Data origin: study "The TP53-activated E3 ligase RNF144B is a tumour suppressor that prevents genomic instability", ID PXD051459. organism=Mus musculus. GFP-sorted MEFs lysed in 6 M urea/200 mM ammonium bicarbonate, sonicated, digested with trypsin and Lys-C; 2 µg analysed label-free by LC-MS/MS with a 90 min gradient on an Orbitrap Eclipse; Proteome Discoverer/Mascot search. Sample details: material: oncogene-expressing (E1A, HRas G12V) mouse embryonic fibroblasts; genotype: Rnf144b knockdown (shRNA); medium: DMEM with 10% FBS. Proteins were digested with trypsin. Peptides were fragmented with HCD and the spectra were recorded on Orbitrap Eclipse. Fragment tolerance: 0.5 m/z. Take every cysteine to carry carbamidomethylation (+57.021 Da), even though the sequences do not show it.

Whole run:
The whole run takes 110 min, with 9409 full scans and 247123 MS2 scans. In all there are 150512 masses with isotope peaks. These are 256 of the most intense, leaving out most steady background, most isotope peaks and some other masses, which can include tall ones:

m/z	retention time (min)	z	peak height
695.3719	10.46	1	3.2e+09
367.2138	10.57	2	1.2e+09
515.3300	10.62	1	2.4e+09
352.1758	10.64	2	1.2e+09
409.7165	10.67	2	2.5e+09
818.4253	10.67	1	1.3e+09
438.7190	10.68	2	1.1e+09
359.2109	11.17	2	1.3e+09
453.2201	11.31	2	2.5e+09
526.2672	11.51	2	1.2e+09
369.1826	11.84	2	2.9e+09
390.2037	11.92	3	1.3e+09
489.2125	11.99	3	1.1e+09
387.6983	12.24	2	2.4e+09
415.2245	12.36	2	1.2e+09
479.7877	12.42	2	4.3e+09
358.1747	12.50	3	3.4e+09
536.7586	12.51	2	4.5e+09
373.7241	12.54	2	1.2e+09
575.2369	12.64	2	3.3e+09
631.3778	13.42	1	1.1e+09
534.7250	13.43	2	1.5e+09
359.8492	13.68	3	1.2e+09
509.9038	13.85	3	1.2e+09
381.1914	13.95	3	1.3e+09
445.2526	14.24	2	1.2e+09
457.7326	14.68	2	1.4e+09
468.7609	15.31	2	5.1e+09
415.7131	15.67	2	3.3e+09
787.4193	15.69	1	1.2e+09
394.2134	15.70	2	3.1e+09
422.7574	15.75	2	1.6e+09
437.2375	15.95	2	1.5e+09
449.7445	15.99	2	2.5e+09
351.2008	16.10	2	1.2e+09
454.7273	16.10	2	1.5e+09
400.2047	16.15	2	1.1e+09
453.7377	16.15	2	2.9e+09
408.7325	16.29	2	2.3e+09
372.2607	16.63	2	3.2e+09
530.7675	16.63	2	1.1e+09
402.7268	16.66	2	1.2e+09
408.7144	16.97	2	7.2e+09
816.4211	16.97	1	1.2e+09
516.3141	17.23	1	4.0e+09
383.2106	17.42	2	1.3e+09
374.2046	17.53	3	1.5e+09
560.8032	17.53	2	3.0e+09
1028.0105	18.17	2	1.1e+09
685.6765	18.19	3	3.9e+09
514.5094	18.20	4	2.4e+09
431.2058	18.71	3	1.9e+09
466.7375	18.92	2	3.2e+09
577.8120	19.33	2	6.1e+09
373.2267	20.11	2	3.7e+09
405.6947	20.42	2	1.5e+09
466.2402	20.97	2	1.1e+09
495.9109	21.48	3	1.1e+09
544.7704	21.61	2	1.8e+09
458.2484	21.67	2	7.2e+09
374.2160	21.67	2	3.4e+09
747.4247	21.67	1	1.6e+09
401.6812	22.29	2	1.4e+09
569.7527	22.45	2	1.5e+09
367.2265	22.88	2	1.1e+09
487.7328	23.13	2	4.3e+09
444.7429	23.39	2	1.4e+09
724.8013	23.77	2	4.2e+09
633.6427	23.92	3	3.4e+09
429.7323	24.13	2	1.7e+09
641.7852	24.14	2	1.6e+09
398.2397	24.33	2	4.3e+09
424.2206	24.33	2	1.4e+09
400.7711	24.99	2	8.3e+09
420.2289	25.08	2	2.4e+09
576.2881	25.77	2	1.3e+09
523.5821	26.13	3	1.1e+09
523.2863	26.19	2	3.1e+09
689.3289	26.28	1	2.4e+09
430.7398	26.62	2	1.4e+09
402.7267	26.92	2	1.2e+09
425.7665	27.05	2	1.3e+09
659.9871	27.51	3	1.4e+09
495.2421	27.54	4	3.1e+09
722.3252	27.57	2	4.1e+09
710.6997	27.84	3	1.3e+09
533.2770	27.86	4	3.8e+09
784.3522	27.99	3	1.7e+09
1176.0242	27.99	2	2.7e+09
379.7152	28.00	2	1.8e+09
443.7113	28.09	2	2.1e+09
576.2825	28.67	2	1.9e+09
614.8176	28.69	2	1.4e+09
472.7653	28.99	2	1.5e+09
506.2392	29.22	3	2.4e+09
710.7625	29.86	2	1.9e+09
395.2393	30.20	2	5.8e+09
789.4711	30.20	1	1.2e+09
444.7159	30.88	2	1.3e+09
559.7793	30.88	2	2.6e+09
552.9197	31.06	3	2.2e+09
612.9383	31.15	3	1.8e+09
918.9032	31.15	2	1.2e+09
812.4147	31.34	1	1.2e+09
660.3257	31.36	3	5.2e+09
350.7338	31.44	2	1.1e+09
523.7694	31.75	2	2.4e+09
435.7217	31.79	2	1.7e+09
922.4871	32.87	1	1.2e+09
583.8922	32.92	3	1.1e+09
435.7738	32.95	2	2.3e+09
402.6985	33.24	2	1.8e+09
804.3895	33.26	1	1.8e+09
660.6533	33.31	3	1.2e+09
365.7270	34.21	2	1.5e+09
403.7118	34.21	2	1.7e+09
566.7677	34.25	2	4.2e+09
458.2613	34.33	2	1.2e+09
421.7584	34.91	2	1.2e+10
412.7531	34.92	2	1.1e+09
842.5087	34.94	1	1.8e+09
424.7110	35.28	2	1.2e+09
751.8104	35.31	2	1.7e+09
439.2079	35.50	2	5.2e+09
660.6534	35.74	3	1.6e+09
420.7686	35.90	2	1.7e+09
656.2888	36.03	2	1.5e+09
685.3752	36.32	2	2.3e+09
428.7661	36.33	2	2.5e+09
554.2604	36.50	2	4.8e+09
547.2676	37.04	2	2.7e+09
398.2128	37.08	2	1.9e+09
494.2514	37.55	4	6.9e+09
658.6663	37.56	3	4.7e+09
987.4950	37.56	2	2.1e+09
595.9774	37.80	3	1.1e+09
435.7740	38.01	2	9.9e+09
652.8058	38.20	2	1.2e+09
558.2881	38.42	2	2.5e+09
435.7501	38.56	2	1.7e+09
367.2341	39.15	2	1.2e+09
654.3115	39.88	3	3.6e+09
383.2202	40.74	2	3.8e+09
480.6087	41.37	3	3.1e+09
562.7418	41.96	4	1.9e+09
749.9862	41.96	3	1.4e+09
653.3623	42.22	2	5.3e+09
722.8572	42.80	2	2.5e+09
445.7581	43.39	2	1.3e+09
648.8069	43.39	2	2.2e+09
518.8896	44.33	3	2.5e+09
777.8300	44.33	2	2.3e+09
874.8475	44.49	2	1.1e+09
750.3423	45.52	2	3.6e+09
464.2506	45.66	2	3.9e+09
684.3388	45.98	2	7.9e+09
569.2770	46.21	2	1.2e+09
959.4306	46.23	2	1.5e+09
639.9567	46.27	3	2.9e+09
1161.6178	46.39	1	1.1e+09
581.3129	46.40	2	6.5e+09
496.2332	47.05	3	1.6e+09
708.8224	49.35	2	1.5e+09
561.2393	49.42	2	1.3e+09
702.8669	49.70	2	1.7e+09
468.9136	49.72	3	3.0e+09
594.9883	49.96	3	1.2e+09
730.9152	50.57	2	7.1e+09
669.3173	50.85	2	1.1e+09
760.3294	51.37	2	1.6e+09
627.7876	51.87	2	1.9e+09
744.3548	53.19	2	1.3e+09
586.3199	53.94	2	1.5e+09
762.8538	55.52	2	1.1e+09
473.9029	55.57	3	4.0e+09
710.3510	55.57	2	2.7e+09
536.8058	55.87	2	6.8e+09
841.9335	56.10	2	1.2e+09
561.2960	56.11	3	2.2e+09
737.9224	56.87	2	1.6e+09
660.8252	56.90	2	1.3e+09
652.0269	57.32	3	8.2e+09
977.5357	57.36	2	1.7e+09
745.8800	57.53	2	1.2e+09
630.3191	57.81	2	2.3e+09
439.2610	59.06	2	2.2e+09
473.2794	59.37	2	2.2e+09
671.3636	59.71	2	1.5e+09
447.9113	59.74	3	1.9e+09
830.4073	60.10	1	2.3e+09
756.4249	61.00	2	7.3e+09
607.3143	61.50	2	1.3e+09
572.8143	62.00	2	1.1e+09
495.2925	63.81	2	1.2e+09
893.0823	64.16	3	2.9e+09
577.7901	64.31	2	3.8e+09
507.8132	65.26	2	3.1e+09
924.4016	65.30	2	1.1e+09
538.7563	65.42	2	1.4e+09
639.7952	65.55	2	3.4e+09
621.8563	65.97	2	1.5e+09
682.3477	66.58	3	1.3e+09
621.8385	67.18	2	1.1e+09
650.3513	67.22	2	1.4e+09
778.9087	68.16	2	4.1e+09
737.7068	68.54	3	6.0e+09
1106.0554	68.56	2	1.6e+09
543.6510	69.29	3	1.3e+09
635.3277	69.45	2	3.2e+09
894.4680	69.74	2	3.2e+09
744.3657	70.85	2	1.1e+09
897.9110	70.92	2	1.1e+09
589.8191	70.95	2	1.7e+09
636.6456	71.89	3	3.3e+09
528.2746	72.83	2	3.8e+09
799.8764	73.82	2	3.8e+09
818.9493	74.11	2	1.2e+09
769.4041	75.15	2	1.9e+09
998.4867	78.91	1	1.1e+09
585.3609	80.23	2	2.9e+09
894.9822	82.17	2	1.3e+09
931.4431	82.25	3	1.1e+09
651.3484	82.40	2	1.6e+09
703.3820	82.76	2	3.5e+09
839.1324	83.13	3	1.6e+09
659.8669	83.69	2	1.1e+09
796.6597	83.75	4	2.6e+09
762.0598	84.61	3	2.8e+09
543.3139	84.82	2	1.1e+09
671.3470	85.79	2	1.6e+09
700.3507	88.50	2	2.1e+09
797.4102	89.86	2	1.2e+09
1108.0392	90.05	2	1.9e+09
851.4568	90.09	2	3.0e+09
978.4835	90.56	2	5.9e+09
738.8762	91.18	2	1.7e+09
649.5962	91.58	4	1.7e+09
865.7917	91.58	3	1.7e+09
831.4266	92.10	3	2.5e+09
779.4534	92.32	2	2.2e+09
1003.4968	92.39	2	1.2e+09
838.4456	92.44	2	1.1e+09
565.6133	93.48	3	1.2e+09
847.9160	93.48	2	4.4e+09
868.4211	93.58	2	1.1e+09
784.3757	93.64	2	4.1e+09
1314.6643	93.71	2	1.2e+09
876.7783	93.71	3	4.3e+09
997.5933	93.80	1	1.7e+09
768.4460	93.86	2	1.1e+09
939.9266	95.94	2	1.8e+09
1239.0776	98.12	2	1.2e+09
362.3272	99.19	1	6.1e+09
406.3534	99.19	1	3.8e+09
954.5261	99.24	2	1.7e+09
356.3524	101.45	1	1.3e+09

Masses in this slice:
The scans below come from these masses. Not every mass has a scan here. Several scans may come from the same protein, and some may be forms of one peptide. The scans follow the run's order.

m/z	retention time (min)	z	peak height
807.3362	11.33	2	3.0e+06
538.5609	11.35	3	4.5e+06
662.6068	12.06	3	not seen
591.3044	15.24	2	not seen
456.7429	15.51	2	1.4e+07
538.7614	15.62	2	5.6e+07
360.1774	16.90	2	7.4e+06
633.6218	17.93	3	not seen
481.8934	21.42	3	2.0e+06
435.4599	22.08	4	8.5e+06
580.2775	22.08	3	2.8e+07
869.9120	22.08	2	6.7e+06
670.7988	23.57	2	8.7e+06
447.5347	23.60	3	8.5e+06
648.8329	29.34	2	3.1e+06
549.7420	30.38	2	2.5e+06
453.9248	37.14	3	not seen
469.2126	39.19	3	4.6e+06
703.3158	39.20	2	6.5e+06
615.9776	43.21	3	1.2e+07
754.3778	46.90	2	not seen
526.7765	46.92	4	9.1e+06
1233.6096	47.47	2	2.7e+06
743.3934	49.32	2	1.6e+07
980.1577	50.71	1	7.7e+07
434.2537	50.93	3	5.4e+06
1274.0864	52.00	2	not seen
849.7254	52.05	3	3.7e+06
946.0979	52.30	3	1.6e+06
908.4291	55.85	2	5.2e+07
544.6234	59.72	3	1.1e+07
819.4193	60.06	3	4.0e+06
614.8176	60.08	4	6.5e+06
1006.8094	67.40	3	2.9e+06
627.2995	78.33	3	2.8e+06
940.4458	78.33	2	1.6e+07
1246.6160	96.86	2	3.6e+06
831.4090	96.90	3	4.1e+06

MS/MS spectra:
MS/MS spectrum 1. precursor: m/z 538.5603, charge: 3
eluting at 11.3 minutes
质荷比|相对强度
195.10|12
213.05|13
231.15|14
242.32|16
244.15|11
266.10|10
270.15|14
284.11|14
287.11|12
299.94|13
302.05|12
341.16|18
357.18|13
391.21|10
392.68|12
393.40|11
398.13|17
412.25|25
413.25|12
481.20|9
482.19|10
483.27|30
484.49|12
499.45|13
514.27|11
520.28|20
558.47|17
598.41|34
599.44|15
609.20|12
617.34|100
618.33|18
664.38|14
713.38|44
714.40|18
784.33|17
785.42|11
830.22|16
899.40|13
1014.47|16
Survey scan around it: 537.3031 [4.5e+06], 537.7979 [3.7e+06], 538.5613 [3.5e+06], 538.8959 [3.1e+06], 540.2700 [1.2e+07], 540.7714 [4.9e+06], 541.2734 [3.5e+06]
Sequences that fit: {"GPDQTTDDADDAAGHK": "very high, 99%"}
Peak annotations: [(284.11, "y2"), (341.16, "y3"), (412.25, "y4"), (483.27, "y5"), (242.32, "y5++"), (598.41, "y6"), (713.38, "y7"), (357.18, "y7++"), (784.33, "y8"), (392.68, "y8++"), (899.40, "y9"), (1014.47, "y10"), (558.47, "y11++"), (270.15, "b3"), (398.13, "b4"), (830.22, "b8"), (481.20, "b5-H2O"), (482.19, "b5-NH3"), (599.44, "y6 iso1"), (714.40, "y7 iso1"), (785.42, "y8 iso1")]

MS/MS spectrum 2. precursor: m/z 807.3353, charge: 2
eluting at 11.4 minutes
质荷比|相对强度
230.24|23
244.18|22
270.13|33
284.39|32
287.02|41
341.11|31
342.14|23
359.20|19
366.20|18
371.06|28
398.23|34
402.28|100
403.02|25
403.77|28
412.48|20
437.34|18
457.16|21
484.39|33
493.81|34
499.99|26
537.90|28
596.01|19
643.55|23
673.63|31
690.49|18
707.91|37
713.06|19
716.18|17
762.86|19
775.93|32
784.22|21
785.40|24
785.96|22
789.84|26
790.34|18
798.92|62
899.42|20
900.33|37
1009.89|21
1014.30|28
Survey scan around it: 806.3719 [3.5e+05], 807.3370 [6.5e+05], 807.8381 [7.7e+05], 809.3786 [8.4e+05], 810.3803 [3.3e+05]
Same neutral mass as scan 1, in a different charge state and at about the same time. Shared peaks include scan 1's b3, b4, y2, y3, y4, y8, y9 and y10.
Sequences that fit: {"GPDQTTDDADDAAGHK": "very high, 99%"}
Peak annotations: [(284.39, "y2"), (341.11, "y3"), (412.48, "y4"), (784.22, "y8"), (899.42, "y9"), (1014.30, "y10"), (270.13, "b3"), (398.23, "b4")]

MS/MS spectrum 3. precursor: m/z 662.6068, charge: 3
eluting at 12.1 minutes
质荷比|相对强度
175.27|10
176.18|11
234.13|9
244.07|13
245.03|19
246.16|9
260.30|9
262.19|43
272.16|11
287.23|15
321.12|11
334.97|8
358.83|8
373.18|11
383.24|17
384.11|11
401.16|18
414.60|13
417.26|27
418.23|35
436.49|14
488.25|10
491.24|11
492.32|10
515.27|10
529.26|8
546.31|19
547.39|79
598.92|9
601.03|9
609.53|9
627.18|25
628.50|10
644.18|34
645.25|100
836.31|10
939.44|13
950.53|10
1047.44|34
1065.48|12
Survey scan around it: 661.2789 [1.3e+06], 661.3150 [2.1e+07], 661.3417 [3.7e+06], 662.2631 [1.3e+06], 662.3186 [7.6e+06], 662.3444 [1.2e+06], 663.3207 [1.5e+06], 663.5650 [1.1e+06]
Sequences that fit: {"VQHN[Deamidated]GNCQPNEESPCSK": "low, 60%", "VQHNGN[Deamidated]CQPNEESPCSK": "very low, 10%", "something unlisted": "very low, 30%"}
Peak annotations, assuming the first: [(234.13, "y2"), (491.24, "y4"), (836.31, "y7"), (950.53, "y8"), (1047.44, "y9"), (939.44, "b8"), (515.27, "y9-H2O++")]

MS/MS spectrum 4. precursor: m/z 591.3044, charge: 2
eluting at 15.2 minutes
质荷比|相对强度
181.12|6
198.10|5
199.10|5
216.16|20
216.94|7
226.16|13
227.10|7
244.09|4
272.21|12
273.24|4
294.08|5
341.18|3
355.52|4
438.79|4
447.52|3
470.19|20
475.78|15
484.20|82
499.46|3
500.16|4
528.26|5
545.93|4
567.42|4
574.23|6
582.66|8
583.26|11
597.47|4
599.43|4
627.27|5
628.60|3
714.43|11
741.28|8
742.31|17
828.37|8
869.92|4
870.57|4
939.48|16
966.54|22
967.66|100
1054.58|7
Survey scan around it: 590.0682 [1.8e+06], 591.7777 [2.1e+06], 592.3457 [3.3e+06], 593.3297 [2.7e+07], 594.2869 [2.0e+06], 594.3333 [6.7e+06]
Sequences that fit: {"SQPQNQNIPR": "high, 90%"}
Peak annotations: [(272.21, "y2"), (499.46, "y4"), (627.27, "y5"), (741.28, "y6"), (966.54, "y8"), (484.20, "y8++"), (216.16, "b2"), (198.10, "b2-H2O"), (583.26, "p-NH3++")]

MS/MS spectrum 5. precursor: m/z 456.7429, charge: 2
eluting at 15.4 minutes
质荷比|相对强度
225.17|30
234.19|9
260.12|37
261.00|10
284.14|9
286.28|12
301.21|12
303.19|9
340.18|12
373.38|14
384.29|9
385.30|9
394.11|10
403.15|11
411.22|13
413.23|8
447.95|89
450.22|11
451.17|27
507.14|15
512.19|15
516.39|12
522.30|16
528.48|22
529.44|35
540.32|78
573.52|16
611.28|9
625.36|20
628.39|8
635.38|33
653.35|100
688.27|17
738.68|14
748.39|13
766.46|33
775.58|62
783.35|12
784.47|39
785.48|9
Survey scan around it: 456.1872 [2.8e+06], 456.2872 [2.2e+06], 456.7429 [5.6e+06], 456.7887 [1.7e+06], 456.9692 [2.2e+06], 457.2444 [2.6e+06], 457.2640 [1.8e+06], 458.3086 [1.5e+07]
Sequences that fit: {"HSDAELLK": "very high, 99%"}
Peak annotations: [(260.12, "y2"), (373.38, "y3"), (573.52, "y5"), (775.58, "y7"), (225.17, "b2"), (340.18, "b3"), (411.22, "b4"), (540.32, "b5"), (653.35, "b6"), (766.46, "b7"), (522.30, "b5-H2O"), (635.38, "b6-H2O"), (748.39, "b7-H2O"), (625.36, "a6"), (447.95, "p-H2O++")]

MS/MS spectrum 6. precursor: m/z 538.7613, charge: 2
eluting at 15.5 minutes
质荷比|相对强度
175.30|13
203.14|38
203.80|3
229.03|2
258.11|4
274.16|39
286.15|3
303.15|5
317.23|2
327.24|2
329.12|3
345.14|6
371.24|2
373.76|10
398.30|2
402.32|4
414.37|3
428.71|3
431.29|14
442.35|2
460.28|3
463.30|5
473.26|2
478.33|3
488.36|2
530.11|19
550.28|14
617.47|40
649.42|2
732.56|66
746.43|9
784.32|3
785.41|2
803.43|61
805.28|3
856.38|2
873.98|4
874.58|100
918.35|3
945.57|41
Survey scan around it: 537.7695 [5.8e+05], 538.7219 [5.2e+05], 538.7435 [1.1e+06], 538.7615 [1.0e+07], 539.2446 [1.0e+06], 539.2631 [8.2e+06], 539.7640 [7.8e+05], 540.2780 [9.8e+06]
Sequences that fit: {"MAAADSVQQR": "very high, 99%"}
Peak annotations: [(175.30, "y1"), (303.15, "y2"), (431.29, "y3"), (617.47, "y5"), (732.56, "y6"), (803.43, "y7"), (402.32, "y7++"), (874.58, "y8"), (945.57, "y9"), (473.26, "y9++"), (203.14, "b2"), (274.16, "b3"), (345.14, "b4"), (460.28, "b5"), (286.15, "y2-NH3"), (414.37, "y3-NH3"), (856.38, "y8-H2O"), (327.24, "b4-H2O"), (442.35, "b5-H2O"), (317.23, "a4"), (746.43, "a8")]

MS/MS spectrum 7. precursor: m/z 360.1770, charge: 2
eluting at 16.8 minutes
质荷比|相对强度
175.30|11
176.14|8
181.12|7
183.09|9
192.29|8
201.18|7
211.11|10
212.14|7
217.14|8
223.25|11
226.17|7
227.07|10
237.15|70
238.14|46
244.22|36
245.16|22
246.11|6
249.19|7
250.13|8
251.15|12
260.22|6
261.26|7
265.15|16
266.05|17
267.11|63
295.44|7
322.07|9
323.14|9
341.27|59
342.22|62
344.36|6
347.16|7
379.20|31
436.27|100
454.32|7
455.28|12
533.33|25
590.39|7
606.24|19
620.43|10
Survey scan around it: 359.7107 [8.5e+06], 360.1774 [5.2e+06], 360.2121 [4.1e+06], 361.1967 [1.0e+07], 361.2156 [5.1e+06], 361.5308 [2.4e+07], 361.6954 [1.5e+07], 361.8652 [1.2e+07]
Sequences that fit: {"EGPGGFR": "very high, 99%"}
Peak annotations: [(175.30, "y1"), (322.07, "y2"), (379.20, "y3"), (436.27, "y4"), (533.33, "y5"), (267.11, "y5++"), (590.39, "y6"), (341.27, "b4"), (266.05, "b3-H2O"), (323.14, "b4-H2O")]

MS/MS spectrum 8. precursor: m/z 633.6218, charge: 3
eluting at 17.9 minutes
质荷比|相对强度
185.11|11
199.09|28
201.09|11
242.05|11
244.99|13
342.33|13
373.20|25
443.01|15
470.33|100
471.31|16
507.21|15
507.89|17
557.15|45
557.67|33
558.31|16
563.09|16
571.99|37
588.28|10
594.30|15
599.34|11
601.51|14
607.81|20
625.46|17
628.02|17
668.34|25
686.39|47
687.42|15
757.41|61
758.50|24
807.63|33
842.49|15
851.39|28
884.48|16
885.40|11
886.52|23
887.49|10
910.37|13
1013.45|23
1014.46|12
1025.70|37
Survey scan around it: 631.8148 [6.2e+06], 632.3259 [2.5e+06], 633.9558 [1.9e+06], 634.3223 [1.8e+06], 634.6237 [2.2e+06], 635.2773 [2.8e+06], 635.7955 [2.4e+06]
Sequences that fit: {"TPSPKEEDEEAESPPEK": "very high, 99%"}
Peak annotations: [(373.20, "y3"), (470.33, "y4"), (686.39, "y6"), (757.41, "y7"), (886.52, "y8"), (807.63, "y14++"), (199.09, "b2"), (884.48, "b8"), (443.01, "b8++"), (1013.45, "b9"), (507.21, "b9++"), (571.99, "b10++"), (668.34, "y6-H2O"), (628.02, "p-H2O+++"), (471.31, "y4 iso1"), (687.42, "y6 iso1"), (758.50, "y7 iso1"), (885.40, "b8 iso1"), (887.49, "y8 iso1"), (1014.46, "b9 iso1")]

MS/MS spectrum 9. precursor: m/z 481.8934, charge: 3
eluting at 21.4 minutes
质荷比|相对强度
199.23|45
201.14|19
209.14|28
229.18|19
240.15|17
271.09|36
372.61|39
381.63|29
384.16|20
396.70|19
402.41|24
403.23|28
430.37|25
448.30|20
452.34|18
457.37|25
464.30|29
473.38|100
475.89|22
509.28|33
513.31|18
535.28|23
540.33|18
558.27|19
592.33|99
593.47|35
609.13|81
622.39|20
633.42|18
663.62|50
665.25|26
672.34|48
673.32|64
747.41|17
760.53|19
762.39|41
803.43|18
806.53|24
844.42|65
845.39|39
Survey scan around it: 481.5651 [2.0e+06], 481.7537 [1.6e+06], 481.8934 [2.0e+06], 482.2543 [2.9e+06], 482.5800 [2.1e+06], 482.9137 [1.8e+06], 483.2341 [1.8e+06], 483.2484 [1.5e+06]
Sequences that fit: {"RVGSGTNVCELHD": "very high, 99%"}
Peak annotations: [(271.09, "y2"), (384.16, "y3"), (513.31, "y4"), (673.32, "y5"), (457.37, "b5"), (229.18, "b5++"), (558.27, "b6"), (672.34, "b7"), (540.33, "b6-H2O")]

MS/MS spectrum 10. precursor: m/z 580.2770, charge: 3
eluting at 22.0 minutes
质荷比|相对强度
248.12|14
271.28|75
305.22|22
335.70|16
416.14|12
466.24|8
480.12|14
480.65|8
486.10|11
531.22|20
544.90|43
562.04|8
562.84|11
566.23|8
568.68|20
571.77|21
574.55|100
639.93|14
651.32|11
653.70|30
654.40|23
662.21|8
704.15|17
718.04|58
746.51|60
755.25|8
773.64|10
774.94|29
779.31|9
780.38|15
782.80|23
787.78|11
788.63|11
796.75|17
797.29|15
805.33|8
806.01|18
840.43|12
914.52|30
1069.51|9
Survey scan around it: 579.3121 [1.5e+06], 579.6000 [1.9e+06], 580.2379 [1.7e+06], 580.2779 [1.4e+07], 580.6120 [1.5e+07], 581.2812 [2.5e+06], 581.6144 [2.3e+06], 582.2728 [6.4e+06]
Sequences that fit: {"RRLDECEEAFQGTK": "very high, 99%"}
Peak annotations: [(248.12, "y2"), (305.22, "y3"), (651.32, "y6"), (780.38, "y7"), (1069.51, "y9"), (271.28, "b4++"), (335.70, "b5++"), (480.12, "b7++"), (544.90, "b8++"), (653.70, "b10++"), (718.04, "b11++"), (746.51, "b12++"), (796.75, "b13++"), (416.14, "y4-NH3 or b6++"), (574.55, "p-H2O+++")]

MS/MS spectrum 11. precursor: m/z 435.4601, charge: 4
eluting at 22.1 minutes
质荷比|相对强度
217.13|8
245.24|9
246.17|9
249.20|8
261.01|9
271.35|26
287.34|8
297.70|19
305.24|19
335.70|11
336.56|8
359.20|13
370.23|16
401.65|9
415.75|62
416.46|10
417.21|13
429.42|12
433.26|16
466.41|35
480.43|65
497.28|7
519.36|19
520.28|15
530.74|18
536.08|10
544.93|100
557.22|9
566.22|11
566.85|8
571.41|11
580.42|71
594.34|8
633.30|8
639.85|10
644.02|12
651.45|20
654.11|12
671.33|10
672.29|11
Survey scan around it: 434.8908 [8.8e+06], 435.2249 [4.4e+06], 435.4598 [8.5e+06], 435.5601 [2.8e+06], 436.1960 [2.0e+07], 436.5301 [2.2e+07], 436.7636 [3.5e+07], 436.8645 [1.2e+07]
Same neutral mass as scan 10, at another charge and at about the same time. Shared peaks include that scan's b4++, b5++, b7++, b8++, b10++, y3 and y6.
Sequences that fit: {"RRLDECEEAFQGTK": "very high, 99%"}
Peak annotations: [(305.24, "y3"), (433.26, "y4"), (217.13, "y4++"), (580.42, "y5"), (651.45, "y6"), (271.35, "b4++"), (335.70, "b5++"), (415.75, "b6++"), (480.43, "b7++"), (544.93, "b8++"), (654.11, "b10++"), (633.30, "y6-H2O")]

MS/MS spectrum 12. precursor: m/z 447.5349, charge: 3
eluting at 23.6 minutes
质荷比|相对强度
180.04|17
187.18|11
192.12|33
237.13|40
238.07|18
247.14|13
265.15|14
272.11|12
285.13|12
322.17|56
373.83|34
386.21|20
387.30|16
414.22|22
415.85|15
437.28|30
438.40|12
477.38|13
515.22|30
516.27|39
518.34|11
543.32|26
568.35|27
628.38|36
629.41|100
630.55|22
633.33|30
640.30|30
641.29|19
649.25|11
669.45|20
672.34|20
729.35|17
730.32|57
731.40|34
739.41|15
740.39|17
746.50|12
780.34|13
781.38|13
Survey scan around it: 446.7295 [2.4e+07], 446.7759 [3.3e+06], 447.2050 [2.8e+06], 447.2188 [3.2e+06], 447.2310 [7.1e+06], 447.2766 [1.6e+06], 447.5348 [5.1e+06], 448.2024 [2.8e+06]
Sequences that fit: {"RQEEETMDFR": "very high, 99%"}
Peak annotations: [(322.17, "y2"), (437.28, "y3"), (568.35, "y4"), (669.45, "y5"), (414.22, "b3"), (543.32, "b4"), (272.11, "b4++"), (672.34, "b5"), (386.21, "a3"), (285.13, "b2 or y4++"), (438.40, "y3 iso1")]

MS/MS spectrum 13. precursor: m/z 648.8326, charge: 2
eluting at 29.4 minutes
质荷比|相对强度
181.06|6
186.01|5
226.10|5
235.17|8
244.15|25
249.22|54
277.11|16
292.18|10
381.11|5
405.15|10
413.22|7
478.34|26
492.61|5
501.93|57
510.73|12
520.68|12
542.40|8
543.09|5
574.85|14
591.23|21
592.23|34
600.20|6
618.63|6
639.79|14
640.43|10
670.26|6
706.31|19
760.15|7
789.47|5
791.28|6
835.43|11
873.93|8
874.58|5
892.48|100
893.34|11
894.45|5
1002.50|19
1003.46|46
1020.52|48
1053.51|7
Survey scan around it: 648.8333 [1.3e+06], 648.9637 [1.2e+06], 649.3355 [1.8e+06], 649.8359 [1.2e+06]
Sequences that fit: {"IYQGEDLPHPK": "very high, 99%"}
Peak annotations: [(244.15, "y2"), (381.11, "y3"), (478.34, "y4"), (835.43, "y7"), (892.48, "y8"), (1020.52, "y9"), (510.73, "y9++"), (592.23, "y10++"), (277.11, "b2"), (405.15, "b3"), (591.23, "b5"), (1053.51, "b9"), (226.10, "y2-H2O"), (874.58, "y8-H2O"), (1002.50, "y9-H2O"), (1003.46, "y9-NH3"), (501.93, "y9-H2O++"), (249.22, "a2"), (791.28, "a7"), (706.31, "b6 or y6"), (639.79, "p-H2O++"), (893.34, "y8 iso1")]

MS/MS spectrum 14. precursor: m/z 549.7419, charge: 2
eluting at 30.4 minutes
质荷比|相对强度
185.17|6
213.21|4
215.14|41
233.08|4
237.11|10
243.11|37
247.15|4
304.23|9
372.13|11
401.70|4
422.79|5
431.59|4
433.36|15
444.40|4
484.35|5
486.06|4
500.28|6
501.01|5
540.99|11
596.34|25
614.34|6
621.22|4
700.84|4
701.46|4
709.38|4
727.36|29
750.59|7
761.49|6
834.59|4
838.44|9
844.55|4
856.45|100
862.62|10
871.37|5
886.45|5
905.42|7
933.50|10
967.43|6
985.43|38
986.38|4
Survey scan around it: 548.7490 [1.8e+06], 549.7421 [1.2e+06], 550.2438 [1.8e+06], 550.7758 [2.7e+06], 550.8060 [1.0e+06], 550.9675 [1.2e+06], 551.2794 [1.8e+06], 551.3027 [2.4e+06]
Sequences that fit: {"LEEMYEER": "very high, 99%"}
Peak annotations: [(304.23, "y2"), (433.36, "y3"), (596.34, "y4"), (727.36, "y5"), (856.45, "y6"), (985.43, "y7"), (243.11, "b2"), (372.13, "b3"), (709.38, "y5-H2O"), (838.44, "y6-H2O"), (967.43, "y7-H2O"), (215.14, "a2"), (540.99, "p-H2O++"), (986.38, "y7 iso1")]

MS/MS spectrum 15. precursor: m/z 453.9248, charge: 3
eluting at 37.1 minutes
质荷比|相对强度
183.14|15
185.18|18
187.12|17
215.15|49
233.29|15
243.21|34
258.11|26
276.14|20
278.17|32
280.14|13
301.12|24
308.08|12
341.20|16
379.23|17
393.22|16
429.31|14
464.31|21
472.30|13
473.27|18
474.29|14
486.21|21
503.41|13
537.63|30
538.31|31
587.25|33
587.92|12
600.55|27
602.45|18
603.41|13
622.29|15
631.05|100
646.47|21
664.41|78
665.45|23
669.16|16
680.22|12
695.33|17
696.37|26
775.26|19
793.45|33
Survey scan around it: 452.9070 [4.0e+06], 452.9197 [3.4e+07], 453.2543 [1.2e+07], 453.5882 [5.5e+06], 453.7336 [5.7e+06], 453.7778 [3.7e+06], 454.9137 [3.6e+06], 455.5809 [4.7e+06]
Sequences that fit: {"VSVSGPHPLPIEK": "very high, 99%"}
Peak annotations: [(276.14, "y2"), (696.37, "y6"), (587.25, "y11++"), (631.05, "y12++"), (187.12, "b2"), (664.41, "b7"), (258.11, "y2-H2O or a3"), (486.21, "y4 or b10++"), (665.45, "b7 iso1")]

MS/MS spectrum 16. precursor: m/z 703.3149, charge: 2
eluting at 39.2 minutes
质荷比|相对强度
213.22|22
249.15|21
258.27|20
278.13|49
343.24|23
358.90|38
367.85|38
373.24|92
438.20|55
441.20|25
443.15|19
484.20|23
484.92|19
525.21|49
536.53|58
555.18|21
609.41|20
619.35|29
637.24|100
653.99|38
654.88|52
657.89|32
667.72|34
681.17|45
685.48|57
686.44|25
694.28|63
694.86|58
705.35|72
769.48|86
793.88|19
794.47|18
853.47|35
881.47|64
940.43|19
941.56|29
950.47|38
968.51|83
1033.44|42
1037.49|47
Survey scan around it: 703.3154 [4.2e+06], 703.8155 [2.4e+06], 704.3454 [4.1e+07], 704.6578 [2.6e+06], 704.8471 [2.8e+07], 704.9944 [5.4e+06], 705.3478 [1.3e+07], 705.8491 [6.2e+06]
Sequences that fit: {"RTDYTPFSCMK": "very high, 99%"}
Peak annotations: [(278.13, "y2"), (438.20, "y3"), (525.21, "y4"), (769.48, "y6"), (1033.44, "y8"), (258.27, "b2"), (373.24, "b3"), (637.24, "b5"), (367.85, "b6++"), (881.47, "b7"), (441.20, "b7++"), (968.51, "b8"), (484.92, "b8++"), (619.35, "b5-H2O"), (950.47, "b8-H2O"), (694.28, "p-H2O++")]

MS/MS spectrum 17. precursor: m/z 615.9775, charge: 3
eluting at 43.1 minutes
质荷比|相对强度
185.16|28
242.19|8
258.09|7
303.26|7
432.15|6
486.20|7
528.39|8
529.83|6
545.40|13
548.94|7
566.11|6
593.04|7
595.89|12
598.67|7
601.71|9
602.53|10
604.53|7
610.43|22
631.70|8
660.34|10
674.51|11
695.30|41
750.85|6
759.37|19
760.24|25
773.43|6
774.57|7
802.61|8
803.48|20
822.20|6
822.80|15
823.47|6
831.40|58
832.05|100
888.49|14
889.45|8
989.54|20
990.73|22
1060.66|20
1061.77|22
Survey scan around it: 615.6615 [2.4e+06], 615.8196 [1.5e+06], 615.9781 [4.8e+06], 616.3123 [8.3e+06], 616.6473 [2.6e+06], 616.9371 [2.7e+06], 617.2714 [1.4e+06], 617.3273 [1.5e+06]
Sequences that fit: {"ALGSEGEAAATEVDLERK": "very high, 99%"}
Peak annotations: [(303.26, "y2"), (432.15, "y3"), (545.40, "y4"), (660.34, "y5"), (888.49, "y7"), (989.54, "y8"), (1060.66, "y9"), (601.71, "y11++"), (695.30, "y13++"), (831.40, "y16++"), (185.16, "b2"), (242.19, "b3"), (528.39, "y4-NH3"), (759.37, "y6 or y14++"), (889.45, "y7 iso1")]

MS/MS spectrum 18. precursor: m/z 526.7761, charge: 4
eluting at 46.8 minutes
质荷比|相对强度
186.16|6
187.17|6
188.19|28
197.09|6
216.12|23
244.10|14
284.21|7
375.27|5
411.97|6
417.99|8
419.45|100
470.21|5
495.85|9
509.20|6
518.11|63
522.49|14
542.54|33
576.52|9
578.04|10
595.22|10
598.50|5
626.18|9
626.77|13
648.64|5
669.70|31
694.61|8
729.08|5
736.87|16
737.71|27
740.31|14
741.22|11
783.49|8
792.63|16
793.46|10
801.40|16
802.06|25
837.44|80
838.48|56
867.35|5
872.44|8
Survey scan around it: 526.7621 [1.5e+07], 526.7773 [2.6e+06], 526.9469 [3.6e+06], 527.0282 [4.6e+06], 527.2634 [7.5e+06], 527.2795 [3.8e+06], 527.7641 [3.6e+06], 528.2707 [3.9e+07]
Sequences that fit: {"GAGDAMEN[Deamidated]GKPGPVQVVLVHK": "moderate, 80%", "something unlisted": "very low, 20%"}
Peak annotations: [(284.21, "y2"), (595.22, "y5"), (411.97, "y7++"), (736.87, "y14++"), (801.40, "y15++"), (867.35, "y16++"), (186.16, "b3"), (729.08, "b8-H2O"), (522.49, "p-H2O++++")]

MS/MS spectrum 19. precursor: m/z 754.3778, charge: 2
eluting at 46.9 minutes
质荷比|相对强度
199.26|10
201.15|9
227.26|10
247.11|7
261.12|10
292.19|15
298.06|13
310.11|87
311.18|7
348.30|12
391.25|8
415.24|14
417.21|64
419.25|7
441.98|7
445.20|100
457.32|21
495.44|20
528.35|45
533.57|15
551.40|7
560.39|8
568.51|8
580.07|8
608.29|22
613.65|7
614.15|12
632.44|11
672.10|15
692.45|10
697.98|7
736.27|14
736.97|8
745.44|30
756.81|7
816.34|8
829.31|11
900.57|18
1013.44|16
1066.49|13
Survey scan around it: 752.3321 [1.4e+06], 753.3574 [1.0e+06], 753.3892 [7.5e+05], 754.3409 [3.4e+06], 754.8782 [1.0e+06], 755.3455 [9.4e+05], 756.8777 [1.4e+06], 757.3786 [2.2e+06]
Sequences that fit: {"[Gln->pyro-Glu]-QAVHCIHAIFSNK": "very high, 99%"}
Peak annotations: [(261.12, "y2"), (348.30, "y3"), (495.44, "y4"), (608.29, "y5"), (816.34, "y7"), (614.15, "y10++"), (419.25, "b4"), (692.45, "b6"), (829.31, "b7"), (415.24, "b7++"), (900.57, "b8"), (1013.44, "b9"), (391.25, "a4"), (551.40, "a5"), (745.44, "p-H2O++")]

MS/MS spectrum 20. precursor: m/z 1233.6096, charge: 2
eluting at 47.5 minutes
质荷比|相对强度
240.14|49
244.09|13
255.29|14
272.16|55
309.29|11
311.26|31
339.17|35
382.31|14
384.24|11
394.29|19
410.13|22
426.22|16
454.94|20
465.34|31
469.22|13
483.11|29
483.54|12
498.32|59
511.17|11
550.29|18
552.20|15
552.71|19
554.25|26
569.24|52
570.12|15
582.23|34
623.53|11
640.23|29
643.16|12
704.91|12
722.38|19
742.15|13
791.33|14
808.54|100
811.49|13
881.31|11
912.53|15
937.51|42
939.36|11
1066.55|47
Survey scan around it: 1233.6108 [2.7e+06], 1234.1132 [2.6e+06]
Sequences that fit: {"TAAPAAVSAATTTSAQEEPAAAPEPR": "high, 90%"}
Peak annotations: [(272.16, "y2"), (498.32, "y4"), (569.24, "y5"), (640.23, "y6"), (808.54, "y8"), (937.51, "y9"), (1066.55, "y10"), (244.09, "b3"), (483.11, "b6"), (582.23, "b7"), (811.49, "b10"), (912.53, "b11"), (552.20, "y5-NH3"), (791.33, "y8-NH3"), (394.29, "b5-H2O"), (465.34, "b6-H2O"), (722.38, "b9-H2O"), (554.25, "a7"), (384.24, "a5 or y3-NH3"), (570.12, "y5 iso1")]

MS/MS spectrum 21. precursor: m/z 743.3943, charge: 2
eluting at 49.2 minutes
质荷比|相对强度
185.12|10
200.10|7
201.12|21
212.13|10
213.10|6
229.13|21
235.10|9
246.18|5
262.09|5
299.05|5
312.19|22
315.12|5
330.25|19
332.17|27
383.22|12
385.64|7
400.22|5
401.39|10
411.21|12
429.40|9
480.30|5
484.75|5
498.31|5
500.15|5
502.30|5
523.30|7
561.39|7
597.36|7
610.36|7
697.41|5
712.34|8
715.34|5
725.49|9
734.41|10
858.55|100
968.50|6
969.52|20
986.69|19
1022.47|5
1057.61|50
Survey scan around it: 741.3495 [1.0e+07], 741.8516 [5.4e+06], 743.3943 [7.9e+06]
Sequences that fit: {"VETVAQPAESLVDK": "very high, 99%"}
Peak annotations: [(262.09, "y2"), (561.39, "y5"), (858.55, "y8"), (986.69, "y9"), (1057.61, "y10"), (229.13, "b2"), (330.25, "b3"), (429.40, "b4"), (725.49, "b7"), (968.50, "y9-H2O"), (969.52, "y9-NH3"), (212.13, "b2-NH3"), (312.19, "b3-H2O"), (411.21, "b4-H2O"), (610.36, "b6-H2O"), (201.12, "a2"), (401.39, "a4"), (697.41, "a7"), (734.41, "p-H2O++")]

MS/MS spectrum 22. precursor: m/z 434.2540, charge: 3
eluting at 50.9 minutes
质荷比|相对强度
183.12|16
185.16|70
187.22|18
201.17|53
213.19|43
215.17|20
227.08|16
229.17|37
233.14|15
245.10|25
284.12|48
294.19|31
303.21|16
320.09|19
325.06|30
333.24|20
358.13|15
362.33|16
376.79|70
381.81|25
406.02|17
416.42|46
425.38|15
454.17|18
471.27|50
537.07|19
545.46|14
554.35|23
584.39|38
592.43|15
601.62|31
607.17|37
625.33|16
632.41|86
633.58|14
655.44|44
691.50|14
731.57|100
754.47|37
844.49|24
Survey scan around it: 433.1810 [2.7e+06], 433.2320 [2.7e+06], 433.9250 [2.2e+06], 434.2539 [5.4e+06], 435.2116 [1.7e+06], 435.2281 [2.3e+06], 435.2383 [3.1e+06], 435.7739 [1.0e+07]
Sequences that fit: {"VEDLIVSELRK": "very high, 99%"}
Peak annotations: [(303.21, "y2"), (416.42, "y3"), (545.46, "y4"), (632.41, "y5"), (731.57, "y6"), (844.49, "y7"), (320.09, "y8+++"), (537.07, "y9++"), (601.62, "y10++"), (229.17, "b2"), (592.43, "y10-H2O++"), (201.17, "a2"), (633.58, "y5 iso1")]

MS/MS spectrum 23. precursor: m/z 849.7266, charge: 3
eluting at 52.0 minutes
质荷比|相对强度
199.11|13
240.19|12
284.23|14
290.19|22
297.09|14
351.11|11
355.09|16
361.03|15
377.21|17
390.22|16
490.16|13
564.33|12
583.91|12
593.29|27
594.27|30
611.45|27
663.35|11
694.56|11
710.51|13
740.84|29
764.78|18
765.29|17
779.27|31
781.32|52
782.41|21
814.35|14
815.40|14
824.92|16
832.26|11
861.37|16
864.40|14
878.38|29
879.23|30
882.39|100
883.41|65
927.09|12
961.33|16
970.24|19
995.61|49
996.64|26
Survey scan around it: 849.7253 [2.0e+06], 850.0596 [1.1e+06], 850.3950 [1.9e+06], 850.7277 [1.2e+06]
Sequences that fit: {"QPEQQPAVCEAEGQLTSTSETTR": "high, 90%"}
Peak annotations: [(377.21, "y3"), (593.29, "y5"), (781.32, "y7"), (882.39, "y8"), (995.61, "y9"), (355.09, "b3"), (779.27, "b7"), (878.38, "b8"), (864.40, "y8-H2O"), (594.27, "b5-NH3"), (861.37, "b8-NH3"), (782.41, "y7 iso1"), (883.41, "y8 iso1"), (996.64, "y9 iso1")]

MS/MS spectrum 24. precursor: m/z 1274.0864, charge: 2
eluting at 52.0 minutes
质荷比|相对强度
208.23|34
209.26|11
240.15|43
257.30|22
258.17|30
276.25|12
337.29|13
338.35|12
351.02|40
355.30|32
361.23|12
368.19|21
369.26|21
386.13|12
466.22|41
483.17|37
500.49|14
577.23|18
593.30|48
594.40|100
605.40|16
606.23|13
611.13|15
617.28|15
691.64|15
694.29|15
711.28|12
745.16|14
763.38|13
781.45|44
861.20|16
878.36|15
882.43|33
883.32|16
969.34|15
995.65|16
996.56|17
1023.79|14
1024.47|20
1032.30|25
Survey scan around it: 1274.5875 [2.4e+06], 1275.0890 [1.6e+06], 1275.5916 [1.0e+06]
Same neutral mass as scan 23, at another charge and at about the same time. Recurring here: scan 23's b3, b8, y5, y7, y8 and y9.
Sequences that fit: {"QPEQQPAVCEAEGQLTSTSETTR": "high, 90%"}
Peak annotations: [(276.25, "y2"), (593.30, "y5"), (694.29, "y6"), (781.45, "y7"), (882.43, "y8"), (995.65, "y9"), (355.30, "b3"), (483.17, "b4"), (611.13, "b5"), (878.36, "b8"), (763.38, "y7-H2O"), (208.23, "b2-H2O"), (337.29, "b3-H2O"), (466.22, "b4-NH3"), (594.40, "b5-NH3"), (883.32, "y8 iso1")]

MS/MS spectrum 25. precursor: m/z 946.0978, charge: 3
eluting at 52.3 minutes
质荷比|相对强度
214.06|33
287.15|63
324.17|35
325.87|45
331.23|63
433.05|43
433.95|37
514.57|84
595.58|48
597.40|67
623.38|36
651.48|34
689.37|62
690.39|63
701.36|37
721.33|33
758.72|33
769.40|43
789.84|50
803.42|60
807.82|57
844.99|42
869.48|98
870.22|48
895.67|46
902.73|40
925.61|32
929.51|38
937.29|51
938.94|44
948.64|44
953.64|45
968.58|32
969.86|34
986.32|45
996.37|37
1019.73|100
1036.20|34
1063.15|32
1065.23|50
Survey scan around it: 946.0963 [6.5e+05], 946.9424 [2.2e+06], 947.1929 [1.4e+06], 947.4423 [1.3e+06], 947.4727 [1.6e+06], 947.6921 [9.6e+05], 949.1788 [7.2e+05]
Sequences that fit: {"SCSMELHGEGNQEPGSPAVFAHPLER": "high, 90%"}
Peak annotations: [(514.57, "y4"), (651.48, "y5"), (869.48, "y7"), (1065.23, "y20++"), (595.58, "b5"), (902.73, "b8")]

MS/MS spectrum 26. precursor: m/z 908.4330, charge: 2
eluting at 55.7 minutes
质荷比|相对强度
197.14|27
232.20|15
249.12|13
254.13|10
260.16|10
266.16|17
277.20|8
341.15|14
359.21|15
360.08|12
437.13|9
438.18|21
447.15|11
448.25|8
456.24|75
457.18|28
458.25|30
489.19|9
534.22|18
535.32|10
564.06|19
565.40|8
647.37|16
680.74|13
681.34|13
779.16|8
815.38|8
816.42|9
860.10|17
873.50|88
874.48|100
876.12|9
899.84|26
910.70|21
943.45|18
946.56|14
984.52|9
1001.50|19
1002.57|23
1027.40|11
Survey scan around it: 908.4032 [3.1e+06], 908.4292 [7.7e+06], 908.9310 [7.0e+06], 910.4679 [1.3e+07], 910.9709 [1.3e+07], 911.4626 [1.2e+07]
Sequences that fit: no confident match

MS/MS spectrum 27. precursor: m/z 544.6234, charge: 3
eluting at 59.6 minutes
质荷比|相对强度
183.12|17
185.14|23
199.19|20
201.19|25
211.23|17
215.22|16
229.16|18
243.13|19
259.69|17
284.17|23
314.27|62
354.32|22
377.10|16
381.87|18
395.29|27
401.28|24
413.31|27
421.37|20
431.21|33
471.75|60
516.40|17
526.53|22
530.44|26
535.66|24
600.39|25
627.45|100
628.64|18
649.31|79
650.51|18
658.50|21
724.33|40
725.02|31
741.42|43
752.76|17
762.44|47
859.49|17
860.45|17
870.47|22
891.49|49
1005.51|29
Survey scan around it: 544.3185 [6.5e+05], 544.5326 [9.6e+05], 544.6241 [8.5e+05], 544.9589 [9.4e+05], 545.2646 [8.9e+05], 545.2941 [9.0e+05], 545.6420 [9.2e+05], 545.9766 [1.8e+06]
Sequences that fit: {"TRYPMLENPEILR": "very high, 99%"}
Peak annotations: [(401.28, "y3"), (201.19, "y3++"), (530.44, "y4"), (627.45, "y5"), (314.27, "y5++"), (741.42, "y6"), (870.47, "y7"), (421.37, "b3"), (211.23, "b3++"), (259.69, "b4++"), (649.31, "b5"), (762.44, "b6"), (381.87, "b6++"), (891.49, "b7"), (1005.51, "b8"), (628.64, "y5 iso1")]

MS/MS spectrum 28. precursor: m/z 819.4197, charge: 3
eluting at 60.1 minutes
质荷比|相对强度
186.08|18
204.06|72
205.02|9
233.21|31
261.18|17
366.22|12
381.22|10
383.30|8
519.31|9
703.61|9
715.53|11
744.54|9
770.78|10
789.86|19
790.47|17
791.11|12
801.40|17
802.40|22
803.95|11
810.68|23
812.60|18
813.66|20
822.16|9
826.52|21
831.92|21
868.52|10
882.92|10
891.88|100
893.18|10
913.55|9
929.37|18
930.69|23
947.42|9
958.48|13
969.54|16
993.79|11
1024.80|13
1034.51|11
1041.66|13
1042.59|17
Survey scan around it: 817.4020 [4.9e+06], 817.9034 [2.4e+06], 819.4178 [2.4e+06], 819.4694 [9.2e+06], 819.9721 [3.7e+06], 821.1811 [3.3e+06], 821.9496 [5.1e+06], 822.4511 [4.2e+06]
Sequences that fit: {"FLEETTESLVEHPIHAELPHK": "high, 90%"}
Peak annotations: [(381.22, "y3"), (1041.66, "y9"), (803.95, "y14++"), (868.52, "y15++"), (969.54, "y17++"), (1034.51, "y18++"), (261.18, "b2"), (519.31, "b4"), (233.21, "a2"), (770.78, "y20+++ or b20+++")]

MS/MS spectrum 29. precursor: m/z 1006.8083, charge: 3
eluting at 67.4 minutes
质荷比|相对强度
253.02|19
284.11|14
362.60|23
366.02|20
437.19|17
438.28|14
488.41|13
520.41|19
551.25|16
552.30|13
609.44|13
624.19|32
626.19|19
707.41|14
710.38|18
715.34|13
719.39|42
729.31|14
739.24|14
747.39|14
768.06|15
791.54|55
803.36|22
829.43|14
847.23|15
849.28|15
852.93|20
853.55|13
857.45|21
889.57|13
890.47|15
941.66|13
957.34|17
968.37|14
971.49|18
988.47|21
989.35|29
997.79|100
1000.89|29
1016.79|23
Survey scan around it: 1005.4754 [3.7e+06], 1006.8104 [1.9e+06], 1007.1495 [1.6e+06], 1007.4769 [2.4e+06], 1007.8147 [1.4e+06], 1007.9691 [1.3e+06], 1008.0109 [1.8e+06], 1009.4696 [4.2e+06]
Sequences that fit: {"DHLTAATHWASMDPAVVHPELN[Deamidated]GAAYSR": "high, 95%"}
Peak annotations: [(284.11, "y5++"), (624.19, "y6"), (739.24, "y7"), (707.41, "y13++"), (791.54, "y15++"), (849.28, "y16++"), (253.02, "b2"), (366.02, "b3"), (710.38, "b7"), (847.23, "b8"), (719.39, "b13++"), (768.06, "b14++"), (803.36, "b15++"), (852.93, "b16++"), (1000.89, "p-H2O+++")]

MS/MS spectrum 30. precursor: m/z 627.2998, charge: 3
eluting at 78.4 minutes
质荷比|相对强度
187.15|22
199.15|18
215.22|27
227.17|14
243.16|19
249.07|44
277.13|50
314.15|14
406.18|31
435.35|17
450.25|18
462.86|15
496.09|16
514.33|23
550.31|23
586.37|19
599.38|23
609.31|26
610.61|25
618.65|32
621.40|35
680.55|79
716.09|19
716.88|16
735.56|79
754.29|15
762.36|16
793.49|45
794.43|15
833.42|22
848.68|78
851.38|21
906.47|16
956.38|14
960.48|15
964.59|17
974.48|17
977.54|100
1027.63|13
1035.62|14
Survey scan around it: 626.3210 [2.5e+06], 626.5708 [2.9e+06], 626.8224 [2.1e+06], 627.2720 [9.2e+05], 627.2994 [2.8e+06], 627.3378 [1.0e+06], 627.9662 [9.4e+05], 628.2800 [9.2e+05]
Sequences that fit: {"ITSAPDMEEILTESESK": "very high, 99%"}
Peak annotations: [(450.25, "y4"), (680.55, "y6"), (793.49, "y7"), (906.47, "y8"), (1035.62, "y9"), (754.29, "y13++"), (833.42, "y15++"), (215.22, "b2"), (974.48, "b9"), (716.09, "b13++"), (187.15, "a2 or b4++"), (621.40, "p-H2O+++"), (794.43, "y7 iso1")]

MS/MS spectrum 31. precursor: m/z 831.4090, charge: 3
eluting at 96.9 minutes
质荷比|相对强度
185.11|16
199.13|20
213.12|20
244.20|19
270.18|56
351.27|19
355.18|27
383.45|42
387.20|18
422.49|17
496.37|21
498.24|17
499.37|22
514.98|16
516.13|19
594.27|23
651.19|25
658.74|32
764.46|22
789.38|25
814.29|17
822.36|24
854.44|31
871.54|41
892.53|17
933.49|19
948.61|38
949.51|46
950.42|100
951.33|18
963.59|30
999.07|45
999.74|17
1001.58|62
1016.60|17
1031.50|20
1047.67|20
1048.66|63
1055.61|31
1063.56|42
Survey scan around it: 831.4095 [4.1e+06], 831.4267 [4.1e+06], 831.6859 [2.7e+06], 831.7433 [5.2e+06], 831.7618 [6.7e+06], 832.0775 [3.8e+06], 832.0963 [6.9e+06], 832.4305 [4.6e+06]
Sequences that fit: {"RDLNPEEFWEIIGELGDGAFGK": "very high, 99%"}
Peak annotations: [(351.27, "y3"), (422.49, "y4"), (594.27, "y6"), (651.19, "y7"), (764.46, "y8"), (950.42, "y10"), (1063.56, "y11"), (499.37, "b4"), (854.44, "b7"), (1001.58, "b8"), (658.74, "b10++"), (933.49, "y10-NH3"), (244.20, "a2"), (951.33, "y10 iso1")]

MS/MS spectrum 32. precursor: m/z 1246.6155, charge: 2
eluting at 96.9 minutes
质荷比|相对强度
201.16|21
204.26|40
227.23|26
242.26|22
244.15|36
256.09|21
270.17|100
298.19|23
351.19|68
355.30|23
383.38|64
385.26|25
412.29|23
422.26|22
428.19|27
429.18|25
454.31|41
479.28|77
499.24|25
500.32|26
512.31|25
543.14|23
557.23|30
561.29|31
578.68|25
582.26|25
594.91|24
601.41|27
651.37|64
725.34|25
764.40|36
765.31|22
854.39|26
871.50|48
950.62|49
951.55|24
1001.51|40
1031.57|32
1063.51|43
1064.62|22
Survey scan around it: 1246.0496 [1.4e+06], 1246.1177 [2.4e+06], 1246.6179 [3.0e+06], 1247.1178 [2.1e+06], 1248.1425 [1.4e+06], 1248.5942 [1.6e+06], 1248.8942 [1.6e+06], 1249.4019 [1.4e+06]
The same neutral mass as scan 31, at another charge and at about the same time. Recurring here: scan 31's b7, b8, y3, y4, y7, y8, y10 and y11.
Sequences that fit: {"RDLNPEEFWEIIGELGDGAFGK": "high, 90%"}
Peak annotations: [(204.26, "y2"), (351.19, "y3"), (422.26, "y4"), (479.28, "y5"), (651.37, "y7"), (764.40, "y8"), (950.62, "y10"), (1063.51, "y11"), (385.26, "b3"), (499.24, "b4"), (725.34, "b6"), (854.39, "b7"), (1001.51, "b8"), (244.15, "a2"), (765.31, "y8 iso1"), (951.55, "y10 iso1"), (1064.62, "y11 iso1")]

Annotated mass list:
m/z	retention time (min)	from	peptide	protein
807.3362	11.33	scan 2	GPDQTTDDADDAAGHK	Rptor
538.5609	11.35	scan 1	GPDQTTDDADDAAGHK	Rptor
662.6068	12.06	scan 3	VQHN[Deamidated]GNCQPNEESPCSK (uncertain)	Srek1 (or a close relative), if the peptide is right
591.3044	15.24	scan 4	SQPQNQNIPR	-
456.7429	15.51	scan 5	HSDAELLK	Prim2
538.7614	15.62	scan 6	MAAADSVQQR	Srrm1
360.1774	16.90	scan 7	EGPGGFR	Tsnax (or a close relative)
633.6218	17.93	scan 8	TPSPKEEDEEAESPPEK	Nucks1
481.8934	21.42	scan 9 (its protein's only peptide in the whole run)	RVGSGTNVCELHD	Iftap (rests on one peptide)
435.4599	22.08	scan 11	RRLDECEEAFQGTK	Psme3
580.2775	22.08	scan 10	RRLDECEEAFQGTK	Psme3
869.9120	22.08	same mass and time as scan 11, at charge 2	RRLDECEEAFQGTK	Psme3
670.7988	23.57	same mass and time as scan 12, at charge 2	RQEEETMDFR	Akt1
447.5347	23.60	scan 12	RQEEETMDFR	Akt1
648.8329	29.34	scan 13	IYQGEDLPHPK	Atl3
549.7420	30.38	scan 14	LEEMYEER	Kif15
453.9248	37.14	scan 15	VSVSGPHPLPIEK	Dennd4c
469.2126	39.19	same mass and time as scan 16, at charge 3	RTDYTPFSCMK	Prim2
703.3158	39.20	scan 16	RTDYTPFSCMK	Prim2
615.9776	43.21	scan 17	ALGSEGEAAATEVDLERK	Slk
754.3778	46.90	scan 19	[Gln->pyro-Glu]-QAVHCIHAIFSNK	Pds5a
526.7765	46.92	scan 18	GAGDAMEN[Deamidated]GKPGPVQVVLVHK (uncertain)	Atl3, if the peptide is right
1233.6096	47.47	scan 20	TAAPAAVSAATTTSAQEEPAAAPEPR	Srrm1
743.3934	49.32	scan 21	VETVAQPAESLVDK	Scaf11
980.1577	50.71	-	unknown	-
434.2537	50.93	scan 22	VEDLIVSELRK	Impa2
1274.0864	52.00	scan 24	QPEQQPAVCEAEGQLTSTSETTR	Slk
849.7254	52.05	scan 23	QPEQQPAVCEAEGQLTSTSETTR	Slk
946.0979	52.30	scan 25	SCSMELHGEGNQEPGSPAVFAHPLER	Dennd4c
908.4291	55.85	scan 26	unknown	-
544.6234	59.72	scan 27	TRYPMLENPEILR	Ccnh
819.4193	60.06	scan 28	FLEETTESLVEHPIHAELPHK	Scaf11
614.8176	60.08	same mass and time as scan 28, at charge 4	FLEETTESLVEHPIHAELPHK	Scaf11
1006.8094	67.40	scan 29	DHLTAATHWASMDPAVVHPELN[Deamidated]GAAYSR	Ctbp1
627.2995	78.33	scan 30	ITSAPDMEEILTESESK	Tsnax
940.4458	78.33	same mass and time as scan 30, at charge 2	ITSAPDMEEILTESESK	Tsnax
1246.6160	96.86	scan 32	RDLNPEEFWEIIGELGDGAFGK	Slk
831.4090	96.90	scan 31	RDLNPEEFWEIIGELGDGAFGK	Slk

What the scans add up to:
- Scans 5 and 16: 2 peptides of DNA primase large subunit (Prim2, P33610). These scans cover residues 359-369 and 388-395 of its 505 residues.
- Scans 6 and 20: 2 peptides of Serine/arginine repetitive matrix protein 1 (Srrm1, Q52KI8). These scans cover residues 471-480 and 885-910 of its 946 residues.
- Scans 7 and 30: 2 peptides of Translin-associated protein X (Tsnax, Q9QZE7). These scans cover residues 5-11 and 77-93 of its 290 residues. 1 of the peptides could also come from a close relative.
- Scans 15 and 25: 2 peptides of DENN domain-containing protein 4C (Dennd4c, A6H8H2). These scans cover residues 334-346 and 1246-1271 of its 1906 residues.
- Scans 17, 23, 24, 31 and 32: 3 peptides of STE20-like serine/threonine-protein kinase (Slk, O54988). These scans cover residues 26-47, 606-628 and 663-680 of its 1233 residues.
- Scans 21 and 28: 2 peptides of MKIAA3013 protein (Scaf11, Q6ZPE9). These scans cover residues 736-756 and 822-835 of its 1461 residues.